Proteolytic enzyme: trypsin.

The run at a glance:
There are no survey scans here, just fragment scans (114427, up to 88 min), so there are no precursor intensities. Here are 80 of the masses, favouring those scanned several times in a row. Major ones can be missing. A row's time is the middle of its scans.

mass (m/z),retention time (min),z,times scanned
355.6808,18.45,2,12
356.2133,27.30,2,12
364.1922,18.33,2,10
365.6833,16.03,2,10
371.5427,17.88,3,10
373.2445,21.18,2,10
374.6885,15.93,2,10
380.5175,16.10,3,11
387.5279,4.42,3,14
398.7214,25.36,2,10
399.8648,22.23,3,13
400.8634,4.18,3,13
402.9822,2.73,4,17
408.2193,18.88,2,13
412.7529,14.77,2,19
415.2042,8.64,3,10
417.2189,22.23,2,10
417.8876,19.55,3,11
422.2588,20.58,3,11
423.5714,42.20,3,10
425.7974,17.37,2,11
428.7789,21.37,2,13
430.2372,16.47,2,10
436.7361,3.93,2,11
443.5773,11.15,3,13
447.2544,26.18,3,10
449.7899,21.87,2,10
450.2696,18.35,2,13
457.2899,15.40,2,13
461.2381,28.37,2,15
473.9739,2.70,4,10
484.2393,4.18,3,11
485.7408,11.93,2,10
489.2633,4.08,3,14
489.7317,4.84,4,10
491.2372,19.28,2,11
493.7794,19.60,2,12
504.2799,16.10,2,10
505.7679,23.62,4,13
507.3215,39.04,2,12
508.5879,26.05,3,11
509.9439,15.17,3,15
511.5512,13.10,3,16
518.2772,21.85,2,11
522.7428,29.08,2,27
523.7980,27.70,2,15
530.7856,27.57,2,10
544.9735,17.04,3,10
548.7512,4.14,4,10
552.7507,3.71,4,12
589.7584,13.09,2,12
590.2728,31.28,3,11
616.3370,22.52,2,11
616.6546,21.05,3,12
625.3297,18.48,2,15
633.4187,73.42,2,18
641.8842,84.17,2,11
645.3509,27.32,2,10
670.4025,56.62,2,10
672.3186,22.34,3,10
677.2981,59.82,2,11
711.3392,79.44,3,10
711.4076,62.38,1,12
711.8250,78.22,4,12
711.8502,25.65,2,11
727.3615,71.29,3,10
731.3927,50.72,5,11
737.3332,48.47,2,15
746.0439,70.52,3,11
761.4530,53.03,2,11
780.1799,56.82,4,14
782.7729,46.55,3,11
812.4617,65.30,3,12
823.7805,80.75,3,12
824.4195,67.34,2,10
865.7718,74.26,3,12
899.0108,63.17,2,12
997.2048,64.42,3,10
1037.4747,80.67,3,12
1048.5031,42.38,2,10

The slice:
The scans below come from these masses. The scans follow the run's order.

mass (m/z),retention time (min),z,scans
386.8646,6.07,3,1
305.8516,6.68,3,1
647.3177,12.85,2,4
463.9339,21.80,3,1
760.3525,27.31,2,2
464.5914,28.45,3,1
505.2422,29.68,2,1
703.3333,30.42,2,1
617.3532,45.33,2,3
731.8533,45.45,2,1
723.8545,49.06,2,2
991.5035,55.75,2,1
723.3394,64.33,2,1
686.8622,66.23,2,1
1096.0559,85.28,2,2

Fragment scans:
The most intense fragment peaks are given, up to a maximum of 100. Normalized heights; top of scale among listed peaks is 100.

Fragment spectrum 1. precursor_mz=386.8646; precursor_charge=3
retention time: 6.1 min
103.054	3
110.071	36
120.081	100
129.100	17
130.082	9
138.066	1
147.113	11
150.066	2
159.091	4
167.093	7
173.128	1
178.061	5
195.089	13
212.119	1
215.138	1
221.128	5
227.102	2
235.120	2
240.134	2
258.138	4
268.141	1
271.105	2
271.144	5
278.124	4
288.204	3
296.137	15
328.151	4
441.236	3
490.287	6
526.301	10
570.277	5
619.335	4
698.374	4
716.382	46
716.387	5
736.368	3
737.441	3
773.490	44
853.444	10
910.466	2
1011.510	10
Hits:
#1 FTGHPETLEK, near certain, 99%
Peak annotations: {"110.071": "imm(H)", "120.081": "imm(F)", "147.113": "y1", "167.093": "int(GH-CO)", "195.089": "int(GH)", "215.138": "int(TL)", "221.128": "a2", "227.102": "int(PE)", "235.120": "int(HP)", "278.124": "int(TGH-H2O)", "296.137": "int(TGH)", "328.151": "int(PET)", "441.236": "int(PETL)", "490.287": "y4", "570.277": "int(PETLE)", "619.335": "y5", "698.374": "y6-H2O", "716.382": "y6", "853.444": "y7", "910.466": "y8", "1011.510": "y9"}

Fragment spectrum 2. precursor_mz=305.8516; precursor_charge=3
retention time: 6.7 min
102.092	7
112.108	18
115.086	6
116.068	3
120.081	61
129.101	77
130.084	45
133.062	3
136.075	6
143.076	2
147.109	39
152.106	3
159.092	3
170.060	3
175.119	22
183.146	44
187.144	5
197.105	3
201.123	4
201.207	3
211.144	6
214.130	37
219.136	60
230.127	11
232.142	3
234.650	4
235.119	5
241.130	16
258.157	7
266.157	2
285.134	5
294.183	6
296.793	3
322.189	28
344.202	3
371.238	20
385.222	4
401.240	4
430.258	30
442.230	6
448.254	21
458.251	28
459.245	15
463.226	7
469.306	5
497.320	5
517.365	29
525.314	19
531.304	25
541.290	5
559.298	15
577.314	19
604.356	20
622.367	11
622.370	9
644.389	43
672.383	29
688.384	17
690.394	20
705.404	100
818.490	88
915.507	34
Hits:
#1 PLTRPGFK, near certain, 99%
Peak annotations: {"120.081": "imm(F)", "129.101": "y1-H2O", "211.144": "b2", "234.650": "b4^2", "294.183": "y2", "344.202": "y6-H2O^2", "371.238": "int(LTR)", "385.222": "b7^2", "448.254": "y4", "458.251": "int(RPGF)", "604.356": "y5", "622.367": "b6", "688.384": "y6-NH3", "705.404": "y6", "818.490": "y7"}

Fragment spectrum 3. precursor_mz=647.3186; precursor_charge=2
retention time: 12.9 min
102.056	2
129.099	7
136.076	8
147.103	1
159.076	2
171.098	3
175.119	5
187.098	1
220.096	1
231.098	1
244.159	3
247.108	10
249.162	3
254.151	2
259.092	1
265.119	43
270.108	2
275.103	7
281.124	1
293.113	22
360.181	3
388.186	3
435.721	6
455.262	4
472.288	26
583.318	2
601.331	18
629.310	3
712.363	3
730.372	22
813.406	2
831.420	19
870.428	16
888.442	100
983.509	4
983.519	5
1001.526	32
Hits:
#1 EYIGTEEPTVR, near certain, 99%
Peak annotations: {"102.056": "a1", "136.076": "imm(Y)", "159.076": "int(GT)", "175.119": "y1", "231.098": "int(TE)", "259.092": "int(EE)", "265.119": "a2", "275.103": "b2-H2O", "293.113": "b2", "388.186": "b3-H2O", "435.721": "y8-H2O^2", "455.262": "y4-NH3", "472.288": "y4", "583.318": "y5-H2O", "601.331": "y5", "712.363": "y6-H2O", "730.372": "y6", "813.406": "y7-H2O", "831.420": "y7", "870.428": "y8-H2O", "888.442": "y8", "983.519": "y9-H2O", "1001.526": "y9"}

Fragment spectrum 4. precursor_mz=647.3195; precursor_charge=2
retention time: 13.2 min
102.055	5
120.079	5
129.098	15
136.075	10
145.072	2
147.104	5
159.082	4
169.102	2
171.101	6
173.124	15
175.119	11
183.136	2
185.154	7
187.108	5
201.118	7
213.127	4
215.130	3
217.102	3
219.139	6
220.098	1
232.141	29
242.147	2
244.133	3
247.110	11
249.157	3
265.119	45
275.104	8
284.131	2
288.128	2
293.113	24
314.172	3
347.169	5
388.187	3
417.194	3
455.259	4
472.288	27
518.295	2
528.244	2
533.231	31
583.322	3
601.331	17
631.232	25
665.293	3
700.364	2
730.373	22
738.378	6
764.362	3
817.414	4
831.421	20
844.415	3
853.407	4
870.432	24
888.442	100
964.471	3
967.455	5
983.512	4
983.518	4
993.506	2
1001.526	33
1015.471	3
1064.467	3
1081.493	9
Same precursor as scan 3 and at about the same time. Recurring here: scan 3's b2, y1, y4, y5, y6, y7, y8 and y9.
Hits:
#1 EYIGTEEPTVR, near certain, 99%
Peak annotations: {"102.055": "a1", "136.075": "imm(Y)", "175.119": "y1", "265.119": "a2", "275.104": "b2-H2O", "293.113": "b2", "388.187": "b3-H2O", "455.259": "y4-NH3", "472.288": "y4", "583.322": "y5-H2O", "601.331": "y5", "730.373": "y6", "831.421": "y7", "870.432": "y8-H2O", "888.442": "y8", "983.518": "y9-H2O", "1001.526": "y9"}

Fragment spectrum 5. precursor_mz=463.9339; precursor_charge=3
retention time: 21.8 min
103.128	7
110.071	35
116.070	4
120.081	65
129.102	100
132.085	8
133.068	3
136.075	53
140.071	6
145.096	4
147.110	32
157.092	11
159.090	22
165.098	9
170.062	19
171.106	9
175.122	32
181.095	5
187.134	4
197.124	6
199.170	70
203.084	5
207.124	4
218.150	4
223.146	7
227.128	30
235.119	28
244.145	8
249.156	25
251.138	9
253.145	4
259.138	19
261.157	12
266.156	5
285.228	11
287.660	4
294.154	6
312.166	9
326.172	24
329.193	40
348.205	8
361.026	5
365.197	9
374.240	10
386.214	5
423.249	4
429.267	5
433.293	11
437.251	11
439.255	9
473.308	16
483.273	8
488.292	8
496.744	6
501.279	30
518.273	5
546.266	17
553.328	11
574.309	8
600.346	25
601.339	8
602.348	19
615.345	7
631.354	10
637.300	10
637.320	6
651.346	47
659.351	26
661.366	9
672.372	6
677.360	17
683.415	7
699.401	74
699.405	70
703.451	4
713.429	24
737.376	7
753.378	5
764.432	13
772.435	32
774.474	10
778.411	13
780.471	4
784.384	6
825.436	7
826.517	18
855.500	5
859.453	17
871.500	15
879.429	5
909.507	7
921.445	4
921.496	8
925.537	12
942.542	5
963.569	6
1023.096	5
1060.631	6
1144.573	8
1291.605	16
Hits:
#1 ETVPHIIVATPGR, near certain, 99%
Peak annotations: {"110.071": "imm(H)", "165.098": "y3^2", "175.122": "y1", "251.138": "y5^2", "312.166": "y3-NH3", "329.193": "y3", "348.205": "int(PHI)", "483.273": "y5-H2O", "501.279": "y5", "546.266": "b5-H2O", "600.346": "y6", "659.351": "b6-H2O", "677.360": "b6", "713.429": "y7", "772.435": "b7-H2O", "826.517": "y8", "871.500": "b8-H2O", "942.542": "b9-H2O", "963.569": "y9", "1060.631": "y10"}

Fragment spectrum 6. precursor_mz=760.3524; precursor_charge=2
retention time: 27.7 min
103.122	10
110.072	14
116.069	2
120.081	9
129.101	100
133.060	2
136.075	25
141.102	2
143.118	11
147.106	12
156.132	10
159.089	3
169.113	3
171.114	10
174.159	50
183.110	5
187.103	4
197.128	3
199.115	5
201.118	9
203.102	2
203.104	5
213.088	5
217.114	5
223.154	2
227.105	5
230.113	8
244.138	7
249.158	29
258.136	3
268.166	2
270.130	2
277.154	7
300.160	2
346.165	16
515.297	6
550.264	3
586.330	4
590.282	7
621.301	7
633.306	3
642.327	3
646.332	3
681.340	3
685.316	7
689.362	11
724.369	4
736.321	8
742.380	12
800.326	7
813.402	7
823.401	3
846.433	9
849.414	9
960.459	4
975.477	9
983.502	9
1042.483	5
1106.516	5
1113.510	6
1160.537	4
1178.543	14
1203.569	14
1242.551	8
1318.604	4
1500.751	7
Hits:
#1 SIDPMESQEIVDR via the M+1 peak, likely, 75%
Peak annotations: {"742.380": "y6-NH3", "846.433": "y7", "975.477": "y8", "1106.516": "y9", "1203.569": "y10", "1318.604": "y11"}

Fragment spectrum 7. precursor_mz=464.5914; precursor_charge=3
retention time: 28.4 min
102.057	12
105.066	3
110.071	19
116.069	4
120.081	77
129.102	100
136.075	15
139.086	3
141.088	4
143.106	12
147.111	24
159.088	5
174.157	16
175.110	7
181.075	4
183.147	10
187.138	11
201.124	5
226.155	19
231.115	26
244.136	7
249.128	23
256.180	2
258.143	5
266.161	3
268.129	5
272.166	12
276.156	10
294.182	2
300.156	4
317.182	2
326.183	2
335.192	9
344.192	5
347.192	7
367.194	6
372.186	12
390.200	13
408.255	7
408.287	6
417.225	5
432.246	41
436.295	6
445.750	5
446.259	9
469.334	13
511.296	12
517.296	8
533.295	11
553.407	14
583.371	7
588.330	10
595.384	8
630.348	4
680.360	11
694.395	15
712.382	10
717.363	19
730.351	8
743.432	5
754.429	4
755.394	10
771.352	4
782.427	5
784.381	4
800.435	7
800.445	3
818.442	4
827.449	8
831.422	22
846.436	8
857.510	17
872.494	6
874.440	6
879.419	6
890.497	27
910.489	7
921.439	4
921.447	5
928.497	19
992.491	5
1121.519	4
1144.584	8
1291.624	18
Hits:
#1 EFPKPIFTPSTK, near certain, 99%
Peak annotations: {"102.057": "a1", "116.069": "y2-NH3^2", "120.081": "imm(F)", "129.102": "y1-H2O", "147.111": "y1", "249.128": "a2", "258.143": "y5-H2O^2", "317.182": "y3-H2O", "335.192": "y3", "432.246": "y4", "445.750": "y8^2", "533.295": "y5", "680.360": "y6", "694.395": "b6-H2O", "872.494": "y8-H2O", "890.497": "y8", "1144.584": "b10"}

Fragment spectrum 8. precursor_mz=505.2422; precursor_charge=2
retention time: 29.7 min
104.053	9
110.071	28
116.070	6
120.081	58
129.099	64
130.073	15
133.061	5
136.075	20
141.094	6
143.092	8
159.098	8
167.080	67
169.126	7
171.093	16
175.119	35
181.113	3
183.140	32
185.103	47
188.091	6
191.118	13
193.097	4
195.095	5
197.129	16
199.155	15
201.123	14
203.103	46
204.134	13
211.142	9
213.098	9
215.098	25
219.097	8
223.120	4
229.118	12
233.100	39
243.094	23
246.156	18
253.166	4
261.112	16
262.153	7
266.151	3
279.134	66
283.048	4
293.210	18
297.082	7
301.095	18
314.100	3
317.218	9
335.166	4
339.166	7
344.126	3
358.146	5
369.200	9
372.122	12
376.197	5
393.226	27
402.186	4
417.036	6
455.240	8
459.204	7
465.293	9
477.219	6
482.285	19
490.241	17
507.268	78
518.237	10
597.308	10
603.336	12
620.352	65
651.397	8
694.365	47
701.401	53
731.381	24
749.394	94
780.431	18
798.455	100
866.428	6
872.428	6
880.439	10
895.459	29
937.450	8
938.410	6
Hits:
#1 EMELNFAR, near certain, 99%
Peak annotations: {"104.053": "imm(M)", "120.081": "imm(F)", "175.119": "y1", "246.156": "y2", "372.122": "b3-H2O", "376.197": "y3-NH3", "393.226": "y3", "490.241": "y4-NH3", "507.268": "y4", "620.352": "y5", "731.381": "y6-H2O", "749.394": "y6", "880.439": "y7"}

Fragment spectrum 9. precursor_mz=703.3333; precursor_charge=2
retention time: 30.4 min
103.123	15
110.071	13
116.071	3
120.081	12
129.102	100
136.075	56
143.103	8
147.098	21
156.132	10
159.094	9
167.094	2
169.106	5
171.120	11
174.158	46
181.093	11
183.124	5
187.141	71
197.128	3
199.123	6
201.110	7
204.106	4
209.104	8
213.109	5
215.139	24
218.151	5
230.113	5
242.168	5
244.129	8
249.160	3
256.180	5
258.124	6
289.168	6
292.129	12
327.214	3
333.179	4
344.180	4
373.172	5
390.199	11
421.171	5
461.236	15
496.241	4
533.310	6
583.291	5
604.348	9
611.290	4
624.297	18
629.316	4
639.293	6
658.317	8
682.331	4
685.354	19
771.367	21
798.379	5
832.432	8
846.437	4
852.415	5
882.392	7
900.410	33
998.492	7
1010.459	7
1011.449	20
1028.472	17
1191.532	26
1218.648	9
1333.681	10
Hits:
#1 TLYQEFYANEK, near certain, 99%
Peak annotations: {"120.081": "imm(F)", "129.102": "y1-H2O", "136.075": "imm(Y)", "197.128": "b2-H2O", "215.139": "b2", "292.129": "int(YQ)", "373.172": "y3-NH3", "390.199": "y3", "421.171": "int(YQE)", "461.236": "y4", "624.297": "y5", "771.367": "y6", "882.392": "y7-H2O", "900.410": "y7", "1010.459": "y8-H2O", "1011.449": "y8-NH3", "1028.472": "y8", "1191.532": "y9"}

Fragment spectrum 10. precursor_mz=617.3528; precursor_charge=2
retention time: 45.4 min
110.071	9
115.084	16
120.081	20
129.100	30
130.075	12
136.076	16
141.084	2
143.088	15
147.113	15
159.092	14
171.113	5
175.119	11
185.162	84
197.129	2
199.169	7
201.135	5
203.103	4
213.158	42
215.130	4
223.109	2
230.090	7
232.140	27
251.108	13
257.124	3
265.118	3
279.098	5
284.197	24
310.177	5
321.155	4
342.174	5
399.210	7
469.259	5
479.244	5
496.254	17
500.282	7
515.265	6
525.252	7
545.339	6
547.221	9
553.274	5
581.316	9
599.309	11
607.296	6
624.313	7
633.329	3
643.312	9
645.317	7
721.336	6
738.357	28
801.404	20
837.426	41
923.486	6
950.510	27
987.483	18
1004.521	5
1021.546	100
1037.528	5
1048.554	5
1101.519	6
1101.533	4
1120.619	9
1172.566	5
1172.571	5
Hits:
#1 LVALVNQWYK, near certain, 99%
Peak annotations: {"136.076": "imm(Y)", "147.113": "y1", "159.092": "imm(W)", "171.113": "int(VA)", "213.158": "b2", "284.197": "b3", "310.177": "y2", "342.174": "int(VNQ)", "496.254": "y3", "624.313": "y4", "721.336": "y5-NH3", "738.357": "y5", "837.426": "y6", "950.510": "y7", "1004.521": "y8-NH3", "1021.546": "y8", "1120.619": "y9"}

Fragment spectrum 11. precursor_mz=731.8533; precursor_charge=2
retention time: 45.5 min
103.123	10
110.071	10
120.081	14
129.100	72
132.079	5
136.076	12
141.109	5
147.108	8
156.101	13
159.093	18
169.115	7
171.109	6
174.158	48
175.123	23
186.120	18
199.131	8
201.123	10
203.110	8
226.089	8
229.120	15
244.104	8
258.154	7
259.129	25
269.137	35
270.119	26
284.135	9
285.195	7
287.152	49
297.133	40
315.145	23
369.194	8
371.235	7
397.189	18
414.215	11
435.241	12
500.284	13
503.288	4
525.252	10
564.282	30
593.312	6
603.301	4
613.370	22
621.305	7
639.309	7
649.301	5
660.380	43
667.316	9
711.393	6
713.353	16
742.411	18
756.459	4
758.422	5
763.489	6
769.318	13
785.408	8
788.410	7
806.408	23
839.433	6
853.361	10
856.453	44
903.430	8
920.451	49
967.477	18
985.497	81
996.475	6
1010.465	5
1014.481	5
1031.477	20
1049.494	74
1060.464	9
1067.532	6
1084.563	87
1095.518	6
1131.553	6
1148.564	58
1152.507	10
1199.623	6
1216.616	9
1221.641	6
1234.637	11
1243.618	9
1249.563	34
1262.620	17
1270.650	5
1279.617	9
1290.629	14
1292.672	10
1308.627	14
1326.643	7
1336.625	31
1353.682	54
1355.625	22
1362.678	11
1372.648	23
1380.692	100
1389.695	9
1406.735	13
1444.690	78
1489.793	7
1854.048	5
Hits:
#1 QWVENEIEM(ox)LR, near certain, 99%
Peak annotations: {"159.093": "imm(W)", "287.152": "a2", "297.133": "b2-H2O", "315.145": "b2", "397.189": "b3-NH3", "414.215": "b3", "435.241": "y3", "500.284": "y4-CH4SO", "525.252": "y8^2", "564.282": "y4", "613.370": "y5-CH4SO", "742.411": "y6-CH4SO", "769.318": "b6-NH3", "806.408": "y6", "856.453": "y7-CH4SO", "903.430": "y7-NH3", "920.451": "y7", "985.497": "y8-CH4SO", "1010.465": "b8-H2O", "1031.477": "y8-H2O", "1049.494": "y8", "1084.563": "y9-CH4SO", "1148.564": "y9", "1270.650": "y10-CH4SO"}

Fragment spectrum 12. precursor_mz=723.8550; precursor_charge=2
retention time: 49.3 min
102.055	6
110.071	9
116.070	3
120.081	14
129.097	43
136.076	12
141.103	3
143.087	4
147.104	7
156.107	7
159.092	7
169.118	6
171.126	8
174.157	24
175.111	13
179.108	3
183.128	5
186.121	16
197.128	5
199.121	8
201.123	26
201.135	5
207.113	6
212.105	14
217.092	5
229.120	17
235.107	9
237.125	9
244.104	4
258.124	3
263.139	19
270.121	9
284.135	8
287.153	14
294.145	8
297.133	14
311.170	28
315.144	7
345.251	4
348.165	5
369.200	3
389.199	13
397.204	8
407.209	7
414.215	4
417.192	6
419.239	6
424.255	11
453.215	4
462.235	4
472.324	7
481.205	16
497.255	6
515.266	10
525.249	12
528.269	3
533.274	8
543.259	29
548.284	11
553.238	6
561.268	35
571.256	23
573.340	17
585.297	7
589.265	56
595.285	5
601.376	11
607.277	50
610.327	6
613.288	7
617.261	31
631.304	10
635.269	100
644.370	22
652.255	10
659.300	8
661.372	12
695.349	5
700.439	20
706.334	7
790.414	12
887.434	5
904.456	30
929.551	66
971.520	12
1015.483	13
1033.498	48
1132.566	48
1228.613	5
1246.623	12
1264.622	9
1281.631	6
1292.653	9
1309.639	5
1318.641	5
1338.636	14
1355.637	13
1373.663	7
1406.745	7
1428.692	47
Relative to scan 11, this peptide measures about 16.00 Da lighter. Recurring here: that scan's b2 and b3. Moved by the same mass: scan 11's y3 to 419.239, y4 to 548.284, y6 to 790.414, y7 to 904.456, y8 to 1033.498.
Hits:
#1 QWVENEIEMLR, near certain, 99%
Peak annotations: {"102.055": "imm(E)", "159.092": "imm(W)", "287.153": "a2", "297.133": "b2-H2O", "315.144": "b2", "414.215": "b3", "419.239": "y3", "525.249": "b4-H2O", "543.259": "b4", "548.284": "y4", "661.372": "y5", "790.414": "y6", "887.434": "y7-NH3", "904.456": "y7", "1015.483": "y8-H2O", "1033.498": "y8", "1132.566": "y9", "1318.641": "y10"}

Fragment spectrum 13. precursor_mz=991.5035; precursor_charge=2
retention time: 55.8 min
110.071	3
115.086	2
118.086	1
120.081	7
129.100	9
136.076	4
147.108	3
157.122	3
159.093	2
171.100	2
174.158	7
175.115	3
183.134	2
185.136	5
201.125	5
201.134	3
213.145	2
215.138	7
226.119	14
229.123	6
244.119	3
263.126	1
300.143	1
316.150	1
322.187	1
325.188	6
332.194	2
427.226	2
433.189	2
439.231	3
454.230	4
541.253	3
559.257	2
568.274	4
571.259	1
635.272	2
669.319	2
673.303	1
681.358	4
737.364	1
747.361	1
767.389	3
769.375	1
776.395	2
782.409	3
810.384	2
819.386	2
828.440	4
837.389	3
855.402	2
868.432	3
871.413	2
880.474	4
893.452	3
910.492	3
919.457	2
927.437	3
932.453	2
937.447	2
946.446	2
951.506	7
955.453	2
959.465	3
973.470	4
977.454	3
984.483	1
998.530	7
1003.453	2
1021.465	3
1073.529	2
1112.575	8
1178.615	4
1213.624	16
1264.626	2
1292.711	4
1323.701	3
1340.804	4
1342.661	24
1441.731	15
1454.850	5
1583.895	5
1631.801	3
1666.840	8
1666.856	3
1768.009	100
Hits:
#1 DLSPQVETNIGFIETYR, very likely, 90%
Peak annotations: {"120.081": "imm(F)", "136.076": "imm(Y)", "201.125": "a2", "316.150": "b3", "325.188": "int(PQV)", "439.231": "y3", "454.230": "int(PQVE)", "568.274": "y4", "669.319": "int(PQVETN)", "681.358": "y5", "769.375": "b7", "776.395": "y13-H2O^2", "998.530": "y8", "1112.575": "y9", "1213.624": "y10", "1342.661": "y11", "1441.731": "y12", "1666.840": "y14"}

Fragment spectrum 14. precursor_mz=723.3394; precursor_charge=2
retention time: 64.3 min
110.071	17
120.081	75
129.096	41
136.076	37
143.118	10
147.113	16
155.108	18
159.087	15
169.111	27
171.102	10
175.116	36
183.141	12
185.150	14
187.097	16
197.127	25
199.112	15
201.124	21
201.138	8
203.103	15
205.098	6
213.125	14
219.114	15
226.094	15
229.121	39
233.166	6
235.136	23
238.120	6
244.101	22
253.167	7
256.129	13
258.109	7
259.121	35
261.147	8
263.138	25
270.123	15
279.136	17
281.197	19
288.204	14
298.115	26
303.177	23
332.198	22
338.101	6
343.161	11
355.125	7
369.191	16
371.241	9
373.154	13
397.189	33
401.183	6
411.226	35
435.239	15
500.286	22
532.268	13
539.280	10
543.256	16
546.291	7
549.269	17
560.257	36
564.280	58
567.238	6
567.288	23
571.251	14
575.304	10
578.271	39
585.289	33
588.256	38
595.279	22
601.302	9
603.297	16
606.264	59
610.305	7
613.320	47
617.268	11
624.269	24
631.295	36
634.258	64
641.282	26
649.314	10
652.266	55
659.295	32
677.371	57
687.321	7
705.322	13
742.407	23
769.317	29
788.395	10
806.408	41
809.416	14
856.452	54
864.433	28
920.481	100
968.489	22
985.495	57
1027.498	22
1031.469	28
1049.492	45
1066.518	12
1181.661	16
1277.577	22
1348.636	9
Relative to scan 11, this peptide measures about 17.03 Da lighter. Shared peaks include scan 11's y3, y4, y6 and y8. Moved by the same mass: that scan's b2 to 298.115, b3 to 397.189.
Hits:
#1 (pyro)-QWVENEIEM(ox)LR, near certain, 99%
Peak annotations: {"175.116": "y1", "270.123": "a2", "288.204": "y2", "298.115": "b2", "369.191": "a3", "371.241": "y3-CH4SO", "397.189": "b3", "435.239": "y3", "500.286": "y4-CH4SO", "564.280": "y4", "677.371": "y5", "742.407": "y6-CH4SO", "769.317": "b6", "788.395": "y6-H2O", "806.408": "y6", "856.452": "y7-CH4SO", "985.495": "y8-CH4SO", "1049.492": "y8"}

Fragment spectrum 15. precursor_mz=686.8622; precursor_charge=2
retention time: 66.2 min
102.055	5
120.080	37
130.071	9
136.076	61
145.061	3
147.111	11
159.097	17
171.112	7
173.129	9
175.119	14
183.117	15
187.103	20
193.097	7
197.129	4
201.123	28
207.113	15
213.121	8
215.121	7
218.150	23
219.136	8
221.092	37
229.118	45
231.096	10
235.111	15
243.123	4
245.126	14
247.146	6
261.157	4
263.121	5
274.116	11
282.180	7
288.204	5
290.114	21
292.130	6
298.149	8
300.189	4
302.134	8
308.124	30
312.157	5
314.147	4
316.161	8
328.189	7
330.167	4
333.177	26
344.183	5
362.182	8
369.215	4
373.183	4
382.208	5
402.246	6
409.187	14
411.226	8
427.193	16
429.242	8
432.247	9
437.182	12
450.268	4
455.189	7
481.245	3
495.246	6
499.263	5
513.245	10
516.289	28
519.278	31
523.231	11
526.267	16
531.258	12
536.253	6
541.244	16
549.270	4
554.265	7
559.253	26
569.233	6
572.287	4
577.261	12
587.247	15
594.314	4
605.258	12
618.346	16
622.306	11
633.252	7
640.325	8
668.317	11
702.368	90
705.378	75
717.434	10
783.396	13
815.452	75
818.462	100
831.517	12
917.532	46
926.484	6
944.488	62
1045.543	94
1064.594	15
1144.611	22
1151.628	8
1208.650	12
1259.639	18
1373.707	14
Hits:
#1 LDVTELWNNLR, near certain, 99%
Peak annotations: {"102.055": "imm(E)", "175.119": "y1", "201.123": "a2", "229.118": "b2", "288.204": "y2", "300.189": "a3", "312.157": "int(VTE-H2O)", "328.189": "b3", "330.167": "int(VTE)", "344.183": "int(TEL)", "402.246": "y3", "411.226": "b4-H2O", "499.263": "y4-NH3", "516.289": "y4", "702.368": "y5", "815.452": "y6", "926.484": "y7-H2O", "944.488": "y7", "1045.543": "y8", "1144.611": "y9", "1259.639": "y10"}

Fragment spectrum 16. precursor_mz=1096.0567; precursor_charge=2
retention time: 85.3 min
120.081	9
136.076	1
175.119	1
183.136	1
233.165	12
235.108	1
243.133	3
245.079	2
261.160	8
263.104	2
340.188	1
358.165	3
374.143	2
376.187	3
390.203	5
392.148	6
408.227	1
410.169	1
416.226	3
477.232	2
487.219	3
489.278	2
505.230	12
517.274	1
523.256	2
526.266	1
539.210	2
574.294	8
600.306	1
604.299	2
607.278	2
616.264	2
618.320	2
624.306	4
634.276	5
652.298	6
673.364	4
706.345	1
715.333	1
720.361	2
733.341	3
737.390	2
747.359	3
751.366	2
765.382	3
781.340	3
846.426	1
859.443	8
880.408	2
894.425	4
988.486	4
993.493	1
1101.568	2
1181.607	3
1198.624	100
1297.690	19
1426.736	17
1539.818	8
Hits:
#1 FIEDFLEVPIEWVGTGPSR, near certain, 99%
Peak annotations: {"120.081": "imm(F)", "175.119": "y1", "233.165": "a2", "235.108": "int(DF-CO)", "243.133": "int(IE)", "245.079": "int(ED)", "261.160": "b2", "263.104": "int(DF)", "340.188": "int(PIE)", "376.187": "int(DFL)", "390.203": "b3", "392.148": "int(EDF)", "416.226": "y4", "477.232": "a4", "487.219": "b4-H2O", "505.230": "b4", "517.274": "y5", "526.266": "int(PIEW)", "574.294": "y6", "624.306": "a5", "652.298": "b5", "673.364": "y7", "737.390": "a6", "765.382": "b6", "859.443": "y8", "894.425": "b7", "988.486": "y9", "993.493": "b8", "1101.568": "y10", "1198.624": "y11", "1297.690": "y12", "1426.736": "y13", "1539.818": "y14"}

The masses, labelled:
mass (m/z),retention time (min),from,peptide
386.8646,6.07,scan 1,FTGHPETLEK
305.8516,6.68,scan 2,PLTRPGFK
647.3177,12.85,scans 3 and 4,EYIGTEEPTVR
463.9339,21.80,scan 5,ETVPHIIVATPGR
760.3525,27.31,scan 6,SIDPMESQEIVDR via the M+1 peak (uncertain)
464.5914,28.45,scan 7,EFPKPIFTPSTK
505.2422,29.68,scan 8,EMELNFAR
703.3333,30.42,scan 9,TLYQEFYANEK
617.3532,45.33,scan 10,LVALVNQWYK
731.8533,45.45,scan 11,QWVENEIEM(ox)LR
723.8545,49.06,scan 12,QWVENEIEMLR
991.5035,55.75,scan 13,DLSPQVETNIGFIETYR
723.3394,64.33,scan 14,(pyro)-QWVENEIEM(ox)LR
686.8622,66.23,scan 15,LDVTELWNNLR
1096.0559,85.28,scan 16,FIEDFLEVPIEWVGTGPSR